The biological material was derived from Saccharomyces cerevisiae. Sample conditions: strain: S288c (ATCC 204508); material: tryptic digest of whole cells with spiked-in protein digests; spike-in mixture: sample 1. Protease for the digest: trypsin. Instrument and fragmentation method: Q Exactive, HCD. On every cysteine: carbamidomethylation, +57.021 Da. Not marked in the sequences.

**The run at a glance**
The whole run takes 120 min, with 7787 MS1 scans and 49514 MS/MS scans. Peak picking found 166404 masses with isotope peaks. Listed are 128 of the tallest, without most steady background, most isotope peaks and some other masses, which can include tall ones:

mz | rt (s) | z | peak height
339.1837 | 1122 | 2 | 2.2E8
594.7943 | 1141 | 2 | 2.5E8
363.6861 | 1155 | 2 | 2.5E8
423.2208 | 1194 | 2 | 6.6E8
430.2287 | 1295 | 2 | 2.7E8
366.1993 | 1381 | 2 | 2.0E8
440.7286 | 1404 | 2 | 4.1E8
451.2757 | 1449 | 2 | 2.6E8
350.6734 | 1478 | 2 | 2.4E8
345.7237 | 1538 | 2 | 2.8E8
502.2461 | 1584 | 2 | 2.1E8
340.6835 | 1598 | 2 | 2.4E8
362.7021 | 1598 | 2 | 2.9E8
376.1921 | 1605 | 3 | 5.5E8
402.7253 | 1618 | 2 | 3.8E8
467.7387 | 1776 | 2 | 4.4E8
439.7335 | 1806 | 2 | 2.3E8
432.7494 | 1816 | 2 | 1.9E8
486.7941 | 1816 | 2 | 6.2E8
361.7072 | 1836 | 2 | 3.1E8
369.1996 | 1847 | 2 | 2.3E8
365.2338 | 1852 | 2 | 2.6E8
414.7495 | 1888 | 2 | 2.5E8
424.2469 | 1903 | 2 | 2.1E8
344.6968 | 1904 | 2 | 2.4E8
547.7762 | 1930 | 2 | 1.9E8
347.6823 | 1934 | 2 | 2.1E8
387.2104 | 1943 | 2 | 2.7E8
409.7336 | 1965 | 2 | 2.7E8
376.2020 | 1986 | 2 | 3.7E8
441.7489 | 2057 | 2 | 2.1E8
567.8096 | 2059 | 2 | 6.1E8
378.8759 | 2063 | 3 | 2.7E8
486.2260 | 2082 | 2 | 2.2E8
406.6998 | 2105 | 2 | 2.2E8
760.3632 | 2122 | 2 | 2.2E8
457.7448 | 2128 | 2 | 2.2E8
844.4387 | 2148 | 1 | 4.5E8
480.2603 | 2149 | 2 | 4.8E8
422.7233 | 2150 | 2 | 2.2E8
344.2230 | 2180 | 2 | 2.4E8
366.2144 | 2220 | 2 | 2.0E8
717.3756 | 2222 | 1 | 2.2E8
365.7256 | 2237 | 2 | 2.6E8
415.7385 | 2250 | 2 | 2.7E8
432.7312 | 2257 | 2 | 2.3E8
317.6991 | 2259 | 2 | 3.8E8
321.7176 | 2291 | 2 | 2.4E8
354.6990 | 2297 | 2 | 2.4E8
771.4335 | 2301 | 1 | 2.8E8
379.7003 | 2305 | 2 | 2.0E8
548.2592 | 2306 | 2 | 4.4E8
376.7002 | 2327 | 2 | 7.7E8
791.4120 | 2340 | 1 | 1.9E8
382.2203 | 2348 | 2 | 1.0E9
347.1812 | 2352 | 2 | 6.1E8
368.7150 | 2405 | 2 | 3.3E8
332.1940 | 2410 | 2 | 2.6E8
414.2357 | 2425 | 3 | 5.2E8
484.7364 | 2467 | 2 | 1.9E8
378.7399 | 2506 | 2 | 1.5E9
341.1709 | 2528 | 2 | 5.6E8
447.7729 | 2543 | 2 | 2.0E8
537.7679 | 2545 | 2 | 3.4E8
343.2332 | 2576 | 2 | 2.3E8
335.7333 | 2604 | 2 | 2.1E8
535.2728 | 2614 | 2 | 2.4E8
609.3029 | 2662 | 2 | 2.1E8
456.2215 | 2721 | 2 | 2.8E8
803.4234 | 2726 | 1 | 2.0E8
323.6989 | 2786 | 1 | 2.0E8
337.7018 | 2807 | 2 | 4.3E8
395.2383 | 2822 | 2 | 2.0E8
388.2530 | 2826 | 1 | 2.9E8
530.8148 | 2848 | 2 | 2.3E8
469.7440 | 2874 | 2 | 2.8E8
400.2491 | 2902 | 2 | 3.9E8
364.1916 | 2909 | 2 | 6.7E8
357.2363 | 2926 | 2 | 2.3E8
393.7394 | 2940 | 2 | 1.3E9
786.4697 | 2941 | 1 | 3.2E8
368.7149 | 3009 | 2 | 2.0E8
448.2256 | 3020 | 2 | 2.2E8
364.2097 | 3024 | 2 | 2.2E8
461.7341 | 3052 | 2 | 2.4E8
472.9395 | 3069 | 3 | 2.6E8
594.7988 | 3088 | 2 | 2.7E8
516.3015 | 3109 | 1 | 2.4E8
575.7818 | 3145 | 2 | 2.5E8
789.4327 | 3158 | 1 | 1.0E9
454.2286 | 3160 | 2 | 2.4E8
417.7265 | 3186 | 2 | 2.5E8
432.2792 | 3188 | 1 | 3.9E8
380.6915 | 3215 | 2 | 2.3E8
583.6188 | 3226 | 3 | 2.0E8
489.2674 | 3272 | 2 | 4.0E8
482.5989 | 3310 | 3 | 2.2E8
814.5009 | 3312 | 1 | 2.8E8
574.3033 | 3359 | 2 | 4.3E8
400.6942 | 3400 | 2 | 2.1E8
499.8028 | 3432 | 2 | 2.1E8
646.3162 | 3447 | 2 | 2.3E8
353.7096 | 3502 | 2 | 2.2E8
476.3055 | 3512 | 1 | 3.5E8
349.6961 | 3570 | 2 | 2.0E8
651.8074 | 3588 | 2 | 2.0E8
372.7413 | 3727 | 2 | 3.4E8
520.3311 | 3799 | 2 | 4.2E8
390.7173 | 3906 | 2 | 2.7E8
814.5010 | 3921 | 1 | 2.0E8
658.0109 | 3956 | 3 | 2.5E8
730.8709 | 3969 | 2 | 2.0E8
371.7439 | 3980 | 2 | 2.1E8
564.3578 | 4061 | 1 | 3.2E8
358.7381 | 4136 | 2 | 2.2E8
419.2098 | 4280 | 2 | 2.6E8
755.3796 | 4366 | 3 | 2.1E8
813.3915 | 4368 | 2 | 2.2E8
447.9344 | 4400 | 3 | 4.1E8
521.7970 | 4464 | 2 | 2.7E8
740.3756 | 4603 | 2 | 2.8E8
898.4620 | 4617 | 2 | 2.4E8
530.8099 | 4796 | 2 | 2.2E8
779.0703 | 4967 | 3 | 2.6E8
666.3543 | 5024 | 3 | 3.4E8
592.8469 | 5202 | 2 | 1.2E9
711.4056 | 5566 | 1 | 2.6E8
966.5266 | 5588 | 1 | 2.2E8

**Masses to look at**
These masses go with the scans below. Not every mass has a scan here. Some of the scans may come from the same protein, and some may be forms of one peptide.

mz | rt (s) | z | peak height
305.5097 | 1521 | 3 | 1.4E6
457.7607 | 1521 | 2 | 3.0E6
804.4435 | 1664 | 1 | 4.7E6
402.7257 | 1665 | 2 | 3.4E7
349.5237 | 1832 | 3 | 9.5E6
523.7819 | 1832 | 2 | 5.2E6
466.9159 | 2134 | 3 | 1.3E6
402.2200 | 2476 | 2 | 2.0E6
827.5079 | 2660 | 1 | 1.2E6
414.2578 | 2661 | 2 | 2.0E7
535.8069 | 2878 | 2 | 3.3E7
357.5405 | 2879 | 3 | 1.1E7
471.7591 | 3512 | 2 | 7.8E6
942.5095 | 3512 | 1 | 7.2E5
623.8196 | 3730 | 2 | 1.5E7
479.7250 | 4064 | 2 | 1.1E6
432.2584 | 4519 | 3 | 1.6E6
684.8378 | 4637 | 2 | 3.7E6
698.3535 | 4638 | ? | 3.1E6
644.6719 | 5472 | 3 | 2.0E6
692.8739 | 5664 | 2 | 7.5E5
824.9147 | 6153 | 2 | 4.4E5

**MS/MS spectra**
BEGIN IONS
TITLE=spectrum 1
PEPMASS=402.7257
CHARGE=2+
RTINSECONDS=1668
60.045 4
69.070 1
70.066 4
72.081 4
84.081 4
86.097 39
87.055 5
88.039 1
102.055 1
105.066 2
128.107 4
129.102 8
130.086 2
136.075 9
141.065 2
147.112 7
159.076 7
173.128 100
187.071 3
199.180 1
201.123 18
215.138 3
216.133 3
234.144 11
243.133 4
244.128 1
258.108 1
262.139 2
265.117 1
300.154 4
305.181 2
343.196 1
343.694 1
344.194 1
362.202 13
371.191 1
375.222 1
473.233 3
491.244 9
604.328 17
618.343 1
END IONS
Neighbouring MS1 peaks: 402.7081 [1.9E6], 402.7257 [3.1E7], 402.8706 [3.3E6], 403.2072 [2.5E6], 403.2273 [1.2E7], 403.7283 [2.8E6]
Fragment ions:
147.112	y1
234.144	y2
305.181	y3
362.202	y4
491.244	y5
604.328	y6
201.123	b2
129.102	y1-H2O
130.086	y1-NH3
216.133	y2-H2O
344.194	y4-H2O
473.233	y5-H2O
60.045	a1
173.128	a2
141.065	internal AS-H2O
159.076	internal AS
187.071	internal EG
215.138	internal IE-CO
243.133	internal IE
258.108	internal EGA
300.154	internal IEG
371.191	internal IEGA
84.081	imm K-NH3
86.097	imm L/I
102.055	imm E
Best candidate: SIIEGASK
Estimated confidence: 99%

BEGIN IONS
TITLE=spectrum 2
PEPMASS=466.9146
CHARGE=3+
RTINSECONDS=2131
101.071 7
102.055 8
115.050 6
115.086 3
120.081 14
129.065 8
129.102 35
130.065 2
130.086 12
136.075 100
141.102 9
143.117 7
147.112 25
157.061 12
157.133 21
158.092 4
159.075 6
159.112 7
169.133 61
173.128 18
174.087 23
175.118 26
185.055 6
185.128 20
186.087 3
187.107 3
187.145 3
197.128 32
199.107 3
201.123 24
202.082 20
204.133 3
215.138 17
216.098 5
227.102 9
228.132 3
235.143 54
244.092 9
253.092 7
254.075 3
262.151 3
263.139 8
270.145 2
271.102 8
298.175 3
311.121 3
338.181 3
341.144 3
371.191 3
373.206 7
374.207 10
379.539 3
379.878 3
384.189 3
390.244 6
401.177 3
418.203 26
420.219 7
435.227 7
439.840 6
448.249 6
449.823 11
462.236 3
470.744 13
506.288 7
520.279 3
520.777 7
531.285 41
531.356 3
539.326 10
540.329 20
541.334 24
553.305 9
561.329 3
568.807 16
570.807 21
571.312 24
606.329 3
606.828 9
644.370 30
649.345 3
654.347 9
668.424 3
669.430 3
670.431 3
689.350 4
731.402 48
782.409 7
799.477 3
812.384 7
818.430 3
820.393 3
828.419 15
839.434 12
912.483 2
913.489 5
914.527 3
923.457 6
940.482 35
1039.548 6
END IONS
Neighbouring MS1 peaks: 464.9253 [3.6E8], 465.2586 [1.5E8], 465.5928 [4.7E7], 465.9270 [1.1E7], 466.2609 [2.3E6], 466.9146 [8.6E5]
Fragment ions:
147.112	y1
390.244	y3
553.305	y4
654.347	y5
782.409	y6
839.434	y7
420.219	y7 2+
940.482	y8
470.744	y8 2+
1039.548	y9
520.279	y9 2+
568.807	y10 2+
379.539	y10 3+
263.139	b2
129.102	y1-H2O
130.086	y1-NH3
923.457	y8-NH3
462.236	y8-NH3 2+
828.419	b8-H2O
235.143	a2
298.175	internal PVT
101.071	imm Q
136.075	imm Y
Best candidate: VYPVTGQTYSRK
Estimated confidence: 99%

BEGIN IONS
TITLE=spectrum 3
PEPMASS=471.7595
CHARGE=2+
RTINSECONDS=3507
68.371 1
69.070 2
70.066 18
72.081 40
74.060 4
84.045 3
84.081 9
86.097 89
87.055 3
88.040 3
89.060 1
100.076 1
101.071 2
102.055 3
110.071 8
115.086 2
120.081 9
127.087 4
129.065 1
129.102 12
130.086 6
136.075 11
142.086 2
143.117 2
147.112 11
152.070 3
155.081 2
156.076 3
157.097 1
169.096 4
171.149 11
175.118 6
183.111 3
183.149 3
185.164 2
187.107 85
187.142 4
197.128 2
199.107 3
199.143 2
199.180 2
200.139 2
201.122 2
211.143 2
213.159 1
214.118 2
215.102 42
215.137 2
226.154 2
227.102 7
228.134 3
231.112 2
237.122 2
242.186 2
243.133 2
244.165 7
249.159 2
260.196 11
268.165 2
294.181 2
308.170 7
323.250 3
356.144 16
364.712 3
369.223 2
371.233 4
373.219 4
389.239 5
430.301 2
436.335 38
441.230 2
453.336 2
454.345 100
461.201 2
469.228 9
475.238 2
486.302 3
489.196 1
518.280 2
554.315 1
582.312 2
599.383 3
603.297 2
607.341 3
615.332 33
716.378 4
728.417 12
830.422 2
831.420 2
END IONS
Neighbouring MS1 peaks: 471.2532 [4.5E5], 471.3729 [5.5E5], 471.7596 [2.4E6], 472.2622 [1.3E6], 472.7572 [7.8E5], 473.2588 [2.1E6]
Fragment ions:
147.112	y1
260.196	y2
389.239	y3
518.280	y4
615.332	y5
308.170	y5 2+
728.417	y6
364.712	y6 2+
215.102	b2
129.102	y1-H2O
130.086	y1-NH3
242.186	y2-H2O
88.040	a1
187.107	a2
183.149	internal LP-CO
185.164	internal VL-CO
199.107	internal PE-CO
211.143	internal LP
213.159	internal VL
215.137	internal EL-CO
227.102	internal PE
243.133	internal EL
356.144	internal PEE
469.228	internal LPEE
70.066	imm P
72.081	imm V
84.045	imm E-H2O
84.081	imm K-NH3
86.097	imm L/I
102.055	imm E
Best candidate: DVLPEELK
Estimated confidence: 99%

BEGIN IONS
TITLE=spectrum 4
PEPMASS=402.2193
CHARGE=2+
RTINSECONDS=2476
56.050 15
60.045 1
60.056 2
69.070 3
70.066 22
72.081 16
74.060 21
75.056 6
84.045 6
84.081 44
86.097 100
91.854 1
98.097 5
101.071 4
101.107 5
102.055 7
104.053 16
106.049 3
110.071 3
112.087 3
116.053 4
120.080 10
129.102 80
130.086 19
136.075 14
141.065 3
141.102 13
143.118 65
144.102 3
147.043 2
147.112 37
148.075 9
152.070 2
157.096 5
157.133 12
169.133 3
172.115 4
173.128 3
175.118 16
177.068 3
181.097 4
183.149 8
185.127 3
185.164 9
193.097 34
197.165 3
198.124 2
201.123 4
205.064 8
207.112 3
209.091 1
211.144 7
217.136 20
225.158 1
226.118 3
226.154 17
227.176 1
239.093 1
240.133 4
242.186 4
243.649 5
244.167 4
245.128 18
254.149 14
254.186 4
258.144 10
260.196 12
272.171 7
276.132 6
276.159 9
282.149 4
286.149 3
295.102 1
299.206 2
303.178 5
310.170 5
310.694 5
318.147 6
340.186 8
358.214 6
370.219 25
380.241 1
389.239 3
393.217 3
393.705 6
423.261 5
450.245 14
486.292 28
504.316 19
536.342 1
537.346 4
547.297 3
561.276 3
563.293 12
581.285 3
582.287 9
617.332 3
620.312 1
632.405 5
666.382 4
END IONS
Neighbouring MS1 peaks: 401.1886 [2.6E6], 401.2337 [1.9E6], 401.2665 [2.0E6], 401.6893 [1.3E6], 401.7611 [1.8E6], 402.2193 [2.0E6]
Fragment ions:
147.112	y1
389.239	y3
486.292	y4
243.649	y4 2+
205.064	b2
318.147	b3
129.102	y1-H2O
130.086	y1-NH3
258.144	y2-H2O
141.065	b2-CH4SO
254.149	b3-CH4SO
177.068	a2
370.219	precursor-CH4SO 2+
393.217	precursor-H2O 2+
393.705	precursor-NH3 2+
340.186	internal PIE
70.066	imm P
84.045	imm E-H2O
84.081	imm K-NH3
86.097	imm L/I
101.107	imm K
102.055	imm E
104.053	imm M
Best candidate: M(ox)GLPIEK
Estimated confidence: 99%

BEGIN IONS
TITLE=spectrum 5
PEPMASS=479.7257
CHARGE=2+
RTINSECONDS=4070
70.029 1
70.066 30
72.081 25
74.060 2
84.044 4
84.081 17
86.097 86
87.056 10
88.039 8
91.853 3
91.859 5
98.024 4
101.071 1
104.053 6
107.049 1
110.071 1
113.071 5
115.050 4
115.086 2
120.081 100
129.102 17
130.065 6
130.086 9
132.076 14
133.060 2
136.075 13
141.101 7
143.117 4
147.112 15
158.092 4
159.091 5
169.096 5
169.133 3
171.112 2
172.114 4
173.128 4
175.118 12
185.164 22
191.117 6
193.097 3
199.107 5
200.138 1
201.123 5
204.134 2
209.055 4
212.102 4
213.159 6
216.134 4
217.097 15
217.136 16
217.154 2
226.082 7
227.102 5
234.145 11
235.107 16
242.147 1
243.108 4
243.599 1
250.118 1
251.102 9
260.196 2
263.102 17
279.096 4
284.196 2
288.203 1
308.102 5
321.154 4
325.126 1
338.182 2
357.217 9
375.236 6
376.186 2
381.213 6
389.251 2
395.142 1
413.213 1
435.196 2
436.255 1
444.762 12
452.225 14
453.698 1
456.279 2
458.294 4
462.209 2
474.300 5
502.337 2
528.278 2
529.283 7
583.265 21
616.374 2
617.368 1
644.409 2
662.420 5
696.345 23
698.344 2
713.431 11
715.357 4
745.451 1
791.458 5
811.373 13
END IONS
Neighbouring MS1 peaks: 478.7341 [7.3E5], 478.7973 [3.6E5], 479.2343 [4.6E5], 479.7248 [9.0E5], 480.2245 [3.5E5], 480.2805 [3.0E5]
Fragment ions:
175.118	y1
338.182	y2
452.225	y3
583.265	y4
696.345	y5
811.373	y6
263.102	b2
376.186	b3
158.092	y1-NH3
321.154	y2-NH3
435.196	y3-NH3
235.107	a2
86.097	imm L/I
87.056	imm N
88.039	imm D
104.053	imm M
120.081	imm F
136.075	imm Y
Best candidate: FDLMNYR
Estimated confidence: 99%

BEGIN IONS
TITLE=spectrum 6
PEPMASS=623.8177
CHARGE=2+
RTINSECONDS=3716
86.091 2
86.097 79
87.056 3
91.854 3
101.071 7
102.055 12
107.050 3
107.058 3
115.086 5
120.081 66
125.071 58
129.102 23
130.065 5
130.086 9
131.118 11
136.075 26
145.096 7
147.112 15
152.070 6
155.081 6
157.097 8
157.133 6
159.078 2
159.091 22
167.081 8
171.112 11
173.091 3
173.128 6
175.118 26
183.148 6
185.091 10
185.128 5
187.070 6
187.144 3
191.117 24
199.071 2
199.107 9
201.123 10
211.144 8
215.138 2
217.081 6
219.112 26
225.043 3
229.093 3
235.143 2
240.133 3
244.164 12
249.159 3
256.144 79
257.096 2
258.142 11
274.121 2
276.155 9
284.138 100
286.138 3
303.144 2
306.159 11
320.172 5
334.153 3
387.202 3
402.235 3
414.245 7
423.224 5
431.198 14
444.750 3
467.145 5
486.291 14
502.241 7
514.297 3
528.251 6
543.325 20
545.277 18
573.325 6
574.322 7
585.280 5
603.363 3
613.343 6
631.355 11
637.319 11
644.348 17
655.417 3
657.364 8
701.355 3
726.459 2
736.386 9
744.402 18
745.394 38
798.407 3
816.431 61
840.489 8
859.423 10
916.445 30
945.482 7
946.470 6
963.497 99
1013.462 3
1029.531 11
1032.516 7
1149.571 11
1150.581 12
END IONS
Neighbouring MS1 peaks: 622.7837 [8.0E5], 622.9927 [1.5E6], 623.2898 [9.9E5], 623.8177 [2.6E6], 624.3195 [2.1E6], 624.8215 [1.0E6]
Fragment ions:
175.118	y1
545.277	y5
644.348	y6
745.394	y7
816.431	y8
963.497	y9
1149.571	y10
284.138	b2
502.241	b4
528.251	y5-NH3
945.482	y9-H2O
946.470	y9-NH3
585.280	b5-H2O
256.144	a2
145.096	internal AT-CO
155.081	internal AT-H2O
173.091	internal AT
173.128	internal TV-CO
191.117	internal FA-CO
201.123	internal TV
219.112	internal FA
306.159	internal WF-CO
334.153	internal WF
87.056	imm N
101.071	imm Q
120.081	imm F
159.091	imm W
1150.581	y10 13C
Best candidate: PWFATVNGQAR
Estimated confidence: 99%

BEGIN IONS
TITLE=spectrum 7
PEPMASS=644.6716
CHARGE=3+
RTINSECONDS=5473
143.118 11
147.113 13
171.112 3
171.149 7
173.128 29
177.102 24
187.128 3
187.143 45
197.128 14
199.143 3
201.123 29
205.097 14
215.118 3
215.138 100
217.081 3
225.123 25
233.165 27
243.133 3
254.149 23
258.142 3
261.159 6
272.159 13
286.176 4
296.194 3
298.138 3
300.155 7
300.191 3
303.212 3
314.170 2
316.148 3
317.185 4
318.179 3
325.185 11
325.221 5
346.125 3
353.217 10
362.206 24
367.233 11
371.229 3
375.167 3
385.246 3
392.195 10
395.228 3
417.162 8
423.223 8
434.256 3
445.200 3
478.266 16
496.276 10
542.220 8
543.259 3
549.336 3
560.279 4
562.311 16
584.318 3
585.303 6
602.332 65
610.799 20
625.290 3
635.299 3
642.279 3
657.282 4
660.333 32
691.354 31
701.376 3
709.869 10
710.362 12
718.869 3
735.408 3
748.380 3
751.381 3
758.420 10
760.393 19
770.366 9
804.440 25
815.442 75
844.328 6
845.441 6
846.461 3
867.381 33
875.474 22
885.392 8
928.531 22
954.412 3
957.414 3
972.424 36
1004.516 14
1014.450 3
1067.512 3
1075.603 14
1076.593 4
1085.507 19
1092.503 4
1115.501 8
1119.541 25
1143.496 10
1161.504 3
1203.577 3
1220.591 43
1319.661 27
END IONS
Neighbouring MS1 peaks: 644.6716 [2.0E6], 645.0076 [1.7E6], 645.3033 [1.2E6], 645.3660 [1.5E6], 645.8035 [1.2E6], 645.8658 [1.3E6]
Fragment ions:
147.113	y1
303.212	y2
434.256	y3
562.311	y4
691.354	y5
804.440	y6
875.474	y7
1004.516	y8
1119.541	y9
560.279	y9 2+
1220.591	y10
610.799	y10 2+
1319.661	y11
660.333	y11 2+
709.869	y12 2+
760.393	y13 2+
845.441	y15 2+
243.133	b2
300.155	b3
751.381	y13-H2O 2+
225.123	b2-H2O
395.228	b4-H2O
496.276	b5-H2O
215.138	a2
272.159	a3
298.138	internal VTD-H2O
300.191	internal TVV
314.170	internal EAI
316.148	internal VTD
346.125	internal TDE
371.229	internal GLTV
385.246	internal LGLT
417.162	internal TDEA
Best candidate: ELGLTVVTDEAIEQMRK
Estimated confidence: 99%

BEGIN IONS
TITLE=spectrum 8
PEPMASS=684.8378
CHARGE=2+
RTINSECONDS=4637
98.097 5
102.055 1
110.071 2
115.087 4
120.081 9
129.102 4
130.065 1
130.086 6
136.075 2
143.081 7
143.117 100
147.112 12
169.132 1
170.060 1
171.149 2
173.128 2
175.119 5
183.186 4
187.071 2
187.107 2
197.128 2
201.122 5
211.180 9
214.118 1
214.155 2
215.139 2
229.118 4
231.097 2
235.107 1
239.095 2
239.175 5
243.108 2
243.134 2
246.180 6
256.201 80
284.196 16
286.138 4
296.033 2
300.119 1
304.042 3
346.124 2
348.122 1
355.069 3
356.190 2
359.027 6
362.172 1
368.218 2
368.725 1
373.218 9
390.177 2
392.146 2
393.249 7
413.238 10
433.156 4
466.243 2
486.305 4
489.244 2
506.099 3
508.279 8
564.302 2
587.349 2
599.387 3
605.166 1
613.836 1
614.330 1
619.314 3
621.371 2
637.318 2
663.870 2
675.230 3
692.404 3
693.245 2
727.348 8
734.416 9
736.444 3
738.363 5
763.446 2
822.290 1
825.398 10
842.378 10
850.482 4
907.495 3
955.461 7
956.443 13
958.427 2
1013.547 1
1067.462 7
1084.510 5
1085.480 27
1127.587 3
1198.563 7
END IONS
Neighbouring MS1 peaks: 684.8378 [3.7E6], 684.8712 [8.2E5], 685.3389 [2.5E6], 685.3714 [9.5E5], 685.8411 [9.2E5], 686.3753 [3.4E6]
Fragment ions:
175.119	y1
508.279	y4
621.371	y5
692.404	y6
763.446	y7
850.482	y8
907.495	y9
136.075	imm Y
Best candidate: TSGDTGSAAIYGLR
Estimated confidence: 85%

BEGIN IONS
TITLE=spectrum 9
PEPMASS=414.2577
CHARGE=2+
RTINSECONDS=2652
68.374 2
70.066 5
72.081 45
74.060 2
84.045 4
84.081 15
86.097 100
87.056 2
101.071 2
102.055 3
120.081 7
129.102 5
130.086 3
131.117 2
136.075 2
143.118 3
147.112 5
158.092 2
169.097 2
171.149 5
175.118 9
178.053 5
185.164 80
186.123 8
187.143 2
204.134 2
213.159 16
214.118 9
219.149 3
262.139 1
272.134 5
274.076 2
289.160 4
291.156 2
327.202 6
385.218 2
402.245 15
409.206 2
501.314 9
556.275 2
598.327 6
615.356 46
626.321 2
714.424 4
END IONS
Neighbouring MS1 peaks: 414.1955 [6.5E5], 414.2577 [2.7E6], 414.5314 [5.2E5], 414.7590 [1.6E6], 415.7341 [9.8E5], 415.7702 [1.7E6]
Fragment ions:
175.118	y1
289.160	y2
402.245	y3
501.314	y4
615.356	y5
714.424	y6
213.159	b2
327.202	b3
158.092	y1-NH3
272.134	y2-NH3
385.218	y3-NH3
598.327	y5-NH3
185.164	a2
186.123	internal VN-CO
214.118	internal VN
72.081	imm V
86.097	imm L/I
87.056	imm N
Best candidate: LVNVINR
Estimated confidence: 99%

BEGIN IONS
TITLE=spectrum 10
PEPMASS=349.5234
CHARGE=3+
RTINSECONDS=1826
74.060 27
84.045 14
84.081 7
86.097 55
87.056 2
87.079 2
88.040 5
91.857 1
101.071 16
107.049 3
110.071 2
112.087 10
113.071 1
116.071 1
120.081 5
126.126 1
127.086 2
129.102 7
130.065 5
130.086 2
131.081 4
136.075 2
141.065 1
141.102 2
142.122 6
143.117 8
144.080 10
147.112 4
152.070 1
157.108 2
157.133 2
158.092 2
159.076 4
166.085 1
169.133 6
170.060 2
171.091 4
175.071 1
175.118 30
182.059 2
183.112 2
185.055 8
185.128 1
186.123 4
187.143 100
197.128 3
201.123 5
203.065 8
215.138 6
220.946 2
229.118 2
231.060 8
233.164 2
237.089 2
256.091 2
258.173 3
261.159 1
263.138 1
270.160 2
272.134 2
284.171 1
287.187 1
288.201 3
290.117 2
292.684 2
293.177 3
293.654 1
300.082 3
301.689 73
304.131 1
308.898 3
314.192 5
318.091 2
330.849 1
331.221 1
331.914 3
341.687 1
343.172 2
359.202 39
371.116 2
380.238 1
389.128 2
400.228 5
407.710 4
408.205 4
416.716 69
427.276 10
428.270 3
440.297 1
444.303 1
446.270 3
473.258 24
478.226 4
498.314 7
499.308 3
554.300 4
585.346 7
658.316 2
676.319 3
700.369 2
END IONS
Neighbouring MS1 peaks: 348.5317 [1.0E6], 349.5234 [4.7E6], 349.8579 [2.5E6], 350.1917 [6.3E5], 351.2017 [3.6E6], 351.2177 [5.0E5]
Fragment ions:
175.118	y1
331.221	y2
444.303	y3
258.173	y4 2+
301.689	y5 2+
359.202	y6 2+
416.716	y7 2+
473.258	y8 2+
215.138	b2
157.108	y1-H2O
158.092	y1-NH3
314.192	y2-NH3
427.276	y3-NH3
498.314	y4-NH3
585.346	y5-NH3
292.684	y5-H2O 2+
293.177	y5-NH3 2+
700.369	y6-NH3
407.710	y7-H2O 2+
408.205	y7-NH3 2+
197.128	b2-H2O
74.060	a1
187.143	a2
131.081	internal SA-CO
141.065	internal SA-H2O
157.133	internal AI-CO
159.076	internal SA
175.071	internal DS-CO
185.055	internal DS-H2O
185.128	internal AI
201.123	internal LD-CO
203.065	internal DS
229.118	internal LD
231.060	internal DD
300.082	internal DDS-H2O
318.091	internal DDS
389.128	internal DDSA
86.097	imm L/I
88.040	imm D
112.087	imm R-NH3
Best candidate: TLDDSAIRR
Estimated confidence: 99%

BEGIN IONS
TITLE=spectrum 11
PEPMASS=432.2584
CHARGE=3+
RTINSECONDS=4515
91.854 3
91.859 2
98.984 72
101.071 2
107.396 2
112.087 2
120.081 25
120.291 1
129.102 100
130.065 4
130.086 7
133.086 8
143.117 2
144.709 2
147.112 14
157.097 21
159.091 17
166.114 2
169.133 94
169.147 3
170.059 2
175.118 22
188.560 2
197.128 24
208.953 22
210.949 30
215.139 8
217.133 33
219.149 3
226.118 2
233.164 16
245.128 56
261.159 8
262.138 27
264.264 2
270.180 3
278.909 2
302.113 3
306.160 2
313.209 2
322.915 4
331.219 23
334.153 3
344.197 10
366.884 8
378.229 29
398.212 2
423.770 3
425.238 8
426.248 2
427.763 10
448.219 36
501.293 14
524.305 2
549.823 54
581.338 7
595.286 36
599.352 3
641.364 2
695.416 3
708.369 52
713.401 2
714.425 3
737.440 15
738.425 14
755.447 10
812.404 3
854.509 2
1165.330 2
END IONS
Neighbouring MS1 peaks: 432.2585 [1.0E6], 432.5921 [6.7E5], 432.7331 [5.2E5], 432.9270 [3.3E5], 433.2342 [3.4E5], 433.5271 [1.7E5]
Fragment ions:
175.118	y1
331.219	y2
166.114	y2 2+
755.447	y6
378.229	y6 2+
854.509	y7
427.763	y7 2+
501.293	y8 2+
549.823	y9 2+
366.884	y9 3+
599.352	y10 2+
197.128	b2
313.209	y2-H2O
641.364	y5-NH3
737.440	y6-H2O
738.425	y6-NH3
169.133	a2
344.197	internal VPF
425.238	internal PVLD
581.338	internal PVLDR
112.087	imm R-NH3
120.081	imm F
Best candidate: PVPFVPVLDRR
Estimated confidence: 99%

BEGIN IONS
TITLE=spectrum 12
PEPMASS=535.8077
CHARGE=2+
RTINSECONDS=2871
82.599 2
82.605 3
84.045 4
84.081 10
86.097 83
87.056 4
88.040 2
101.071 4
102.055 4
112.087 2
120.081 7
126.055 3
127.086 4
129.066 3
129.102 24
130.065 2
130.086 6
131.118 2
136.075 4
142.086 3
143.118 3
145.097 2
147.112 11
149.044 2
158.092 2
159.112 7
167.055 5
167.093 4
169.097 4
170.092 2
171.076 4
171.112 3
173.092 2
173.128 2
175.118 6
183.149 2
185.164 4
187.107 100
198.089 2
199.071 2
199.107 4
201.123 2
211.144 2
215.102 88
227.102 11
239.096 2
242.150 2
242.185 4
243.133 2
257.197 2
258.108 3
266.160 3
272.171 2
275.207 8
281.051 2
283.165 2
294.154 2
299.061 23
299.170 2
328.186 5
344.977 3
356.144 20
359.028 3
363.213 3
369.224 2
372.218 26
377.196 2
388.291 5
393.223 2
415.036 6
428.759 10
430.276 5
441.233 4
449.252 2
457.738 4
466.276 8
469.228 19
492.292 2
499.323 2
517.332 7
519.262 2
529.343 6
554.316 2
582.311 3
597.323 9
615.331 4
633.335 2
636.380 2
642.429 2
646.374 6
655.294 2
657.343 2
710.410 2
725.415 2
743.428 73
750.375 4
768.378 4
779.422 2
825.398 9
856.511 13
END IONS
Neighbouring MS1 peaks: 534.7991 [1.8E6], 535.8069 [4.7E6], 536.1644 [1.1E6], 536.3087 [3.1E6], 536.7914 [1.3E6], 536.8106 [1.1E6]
Relative to scan 3, the neutral mass is about 128.10 Da heavier. Shared peaks include scan 3's b2 and y1. Shifted by that mass, divided by the ion's charge: scan 3's y2 to 388.291 (y3 here), y3 to 517.332 (y4 here), y4 to 646.374 (y5 here), y5 to 743.428 (y6 here), y5 2+ to 372.218 (y6 2+ here).
Fragment ions:
147.112	y1
275.207	y2
388.291	y3
517.332	y4
646.374	y5
743.428	y6
372.218	y6 2+
856.511	y7
428.759	y7 2+
215.102	b2
328.186	b3
129.102	y1-H2O
130.086	y1-NH3
257.197	y2-H2O
499.323	y4-H2O
725.415	y6-H2O
363.213	y6-H2O 2+
88.040	a1
187.107	a2
183.149	internal LP-CO
199.107	internal PE-CO
211.144	internal LP
227.102	internal PE
242.185	internal LK
243.133	internal EL
356.144	internal PEE
469.228	internal LPEE
597.323	internal PEELK
84.045	imm E-H2O
84.081	imm K-NH3
86.097	imm L/I
102.055	imm E
Best candidate: DVLPEELKK
Estimated confidence: 99%

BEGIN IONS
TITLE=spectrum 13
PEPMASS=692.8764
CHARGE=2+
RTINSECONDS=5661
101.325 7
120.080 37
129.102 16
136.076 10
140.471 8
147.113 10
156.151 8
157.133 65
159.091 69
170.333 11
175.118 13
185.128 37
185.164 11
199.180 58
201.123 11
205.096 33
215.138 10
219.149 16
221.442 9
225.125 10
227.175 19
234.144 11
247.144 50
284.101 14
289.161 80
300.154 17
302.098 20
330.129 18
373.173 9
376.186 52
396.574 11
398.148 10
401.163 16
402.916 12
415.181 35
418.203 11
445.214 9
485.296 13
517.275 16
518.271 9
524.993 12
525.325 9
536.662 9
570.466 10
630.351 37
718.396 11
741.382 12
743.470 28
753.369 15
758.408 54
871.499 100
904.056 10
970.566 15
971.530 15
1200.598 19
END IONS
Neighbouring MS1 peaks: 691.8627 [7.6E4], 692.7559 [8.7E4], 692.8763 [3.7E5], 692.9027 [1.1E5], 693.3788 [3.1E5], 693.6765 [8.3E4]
Fragment ions:
175.118	y1
289.161	y2
517.275	y4
630.351	y5
758.408	y6
871.499	y7
970.566	y8
185.128	b2
300.154	b3
415.181	b4
741.382	y6-NH3
157.133	a2
302.098	internal ADD
330.129	internal DDV
401.163	internal ADDV
Best candidate: LADDVLQLLDNR
Estimated confidence: 99%

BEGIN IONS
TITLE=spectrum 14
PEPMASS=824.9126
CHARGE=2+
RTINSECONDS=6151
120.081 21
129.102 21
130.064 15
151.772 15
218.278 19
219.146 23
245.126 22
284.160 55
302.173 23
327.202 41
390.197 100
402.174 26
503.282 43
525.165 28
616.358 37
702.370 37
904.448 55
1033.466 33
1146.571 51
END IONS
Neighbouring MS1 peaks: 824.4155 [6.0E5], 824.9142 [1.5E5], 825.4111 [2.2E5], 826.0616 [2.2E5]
Fragment ions:
390.197	y3
503.282	y4
616.358	y5
904.448	y7
1146.571	y9
302.173	b3
129.102	y1-H2O
284.160	b3-H2O
Best candidate: STIAEELCQIINEK via the M+1 peak
Estimated confidence: 90%

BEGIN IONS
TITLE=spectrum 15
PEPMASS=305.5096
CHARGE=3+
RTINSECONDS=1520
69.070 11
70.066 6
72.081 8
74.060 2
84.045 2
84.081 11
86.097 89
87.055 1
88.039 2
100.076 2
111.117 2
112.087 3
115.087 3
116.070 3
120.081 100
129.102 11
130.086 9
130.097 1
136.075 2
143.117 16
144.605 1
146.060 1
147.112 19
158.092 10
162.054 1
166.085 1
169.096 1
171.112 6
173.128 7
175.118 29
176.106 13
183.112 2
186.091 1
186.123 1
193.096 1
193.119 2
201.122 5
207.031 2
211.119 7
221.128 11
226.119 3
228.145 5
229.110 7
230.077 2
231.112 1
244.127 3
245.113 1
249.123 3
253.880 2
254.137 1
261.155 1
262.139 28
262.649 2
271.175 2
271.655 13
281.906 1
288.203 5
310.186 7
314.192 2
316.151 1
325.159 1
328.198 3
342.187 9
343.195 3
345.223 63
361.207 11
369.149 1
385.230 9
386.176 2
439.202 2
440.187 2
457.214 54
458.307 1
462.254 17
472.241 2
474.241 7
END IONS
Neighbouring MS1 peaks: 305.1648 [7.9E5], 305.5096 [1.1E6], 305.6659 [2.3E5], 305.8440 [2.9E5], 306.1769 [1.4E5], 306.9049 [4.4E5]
Fragment ions:
175.118	y1
288.203	y2
144.605	y2 2+
345.223	y3
458.307	y4
228.145	b2
342.187	b3
457.214	b4
229.110	b4 2+
158.092	y1-NH3
271.175	y2-NH3
328.198	y3-NH3
211.119	b2-NH3
325.159	b3-NH3
439.202	b4-H2O
440.187	b4-NH3
314.192	a3
143.117	internal IG-CO
171.112	internal IG
230.077	internal ND
386.176	internal RND
86.097	imm L/I
87.055	imm N
88.039	imm D
112.087	imm R-NH3
Best candidate: ARNDIGLR
Estimated confidence: 99%

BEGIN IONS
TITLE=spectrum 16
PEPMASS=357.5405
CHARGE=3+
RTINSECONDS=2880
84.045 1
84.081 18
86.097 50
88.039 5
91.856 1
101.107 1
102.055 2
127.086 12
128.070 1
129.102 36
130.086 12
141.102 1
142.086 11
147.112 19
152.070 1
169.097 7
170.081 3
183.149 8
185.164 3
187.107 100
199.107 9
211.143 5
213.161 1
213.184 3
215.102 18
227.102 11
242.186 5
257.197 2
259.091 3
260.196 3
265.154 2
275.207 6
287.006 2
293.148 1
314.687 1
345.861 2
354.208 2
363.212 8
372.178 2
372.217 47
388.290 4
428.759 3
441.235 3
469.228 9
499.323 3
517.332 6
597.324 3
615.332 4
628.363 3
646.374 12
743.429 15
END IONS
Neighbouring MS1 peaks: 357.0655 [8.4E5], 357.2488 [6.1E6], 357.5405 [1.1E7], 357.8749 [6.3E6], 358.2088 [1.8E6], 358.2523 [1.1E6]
The same neutral mass as scan 12, at another charge and at about the same time. Shared peaks include that scan's y1, y2, y3, y4, y5, y6, y6 2+ and y7 2+.
Fragment ions:
147.112	y1
275.207	y2
388.290	y3
517.332	y4
646.374	y5
743.429	y6
372.217	y6 2+
428.759	y7 2+
215.102	b2
129.102	y1-H2O
130.086	y1-NH3
257.197	y2-H2O
499.323	y4-H2O
628.363	y5-H2O
314.687	y5-H2O 2+
363.212	y6-H2O 2+
88.039	a1
187.107	a2
183.149	internal LP-CO
185.164	internal VL-CO
199.107	internal PE-CO
211.143	internal LP
213.161	internal VL
227.102	internal PE
242.186	internal LK
259.091	internal EE
372.178	internal EEL
469.228	internal LPEE
597.324	internal PEELK
84.045	imm E-H2O
84.081	imm K-NH3
86.097	imm L/I
101.107	imm K
102.055	imm E
Best candidate: DVLPEELKK
Estimated confidence: 99%

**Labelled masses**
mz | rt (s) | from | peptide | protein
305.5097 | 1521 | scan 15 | ARNDIGLR | ADE13
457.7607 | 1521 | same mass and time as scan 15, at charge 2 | ARNDIGLR | ADE13
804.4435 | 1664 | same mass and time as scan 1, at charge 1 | SIIEGASK | THR4
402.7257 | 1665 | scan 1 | SIIEGASK | THR4
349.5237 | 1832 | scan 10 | TLDDSAIRR | ADE13
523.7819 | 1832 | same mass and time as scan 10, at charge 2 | TLDDSAIRR | ADE13
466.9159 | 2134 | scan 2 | VYPVTGQTYSRK | ADE13
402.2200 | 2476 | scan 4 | M(ox)GLPIEK | THR4
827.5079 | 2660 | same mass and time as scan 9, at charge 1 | LVNVINR | ADE13
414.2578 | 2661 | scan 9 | LVNVINR | ADE13
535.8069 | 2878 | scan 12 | DVLPEELKK | THR4
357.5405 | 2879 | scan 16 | DVLPEELKK | THR4
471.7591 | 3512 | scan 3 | DVLPEELK | THR4
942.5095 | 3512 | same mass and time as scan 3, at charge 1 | DVLPEELK | THR4
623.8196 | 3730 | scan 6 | PWFATVNGQAR | FAS1
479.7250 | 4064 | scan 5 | FDLMNYR | APM1
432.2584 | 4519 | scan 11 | PVPFVPVLDRR | FAS1
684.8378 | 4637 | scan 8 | TSGDTGSAAIYGLR | THR4
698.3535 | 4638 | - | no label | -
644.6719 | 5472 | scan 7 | ELGLTVVTDEAIEQMRK | ADE13
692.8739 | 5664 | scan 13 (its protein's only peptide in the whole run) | LADDVLQLLDNR | YFH7 (rests on one peptide)
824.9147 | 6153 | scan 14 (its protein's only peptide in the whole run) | STIAEELCQIINEK via the M+1 peak | YFH7 (rests on one peptide)

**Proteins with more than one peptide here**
- Scans 1, 3, 4, 8, 12 and 16: 5 peptides of Threonine synthase (THR4, P16120). These scans cover residues 160-173, 291-297, 381-388 and 474-482 of its 514 residues.
- Scans 2, 7, 9, 10 and 15: 5 peptides of Adenylosuccinate lyase (ADE13, Q05911). These scans cover residues 46-62, 132-138, 186-193, 232-243 and 327-335 of its 482 residues.
- Scans 6 and 11: 2 peptides of Fatty acid synthase subunit beta (FAS1, P07149). These scans cover residues 902-912 and 1014-1024 of its 2051 residues.
- Scans 13 and 14: 2 peptides of ATP-dependent kinase YFH7 (YFH7, P43591). These scans cover residues 7-18 and 38-51 of its 353 residues.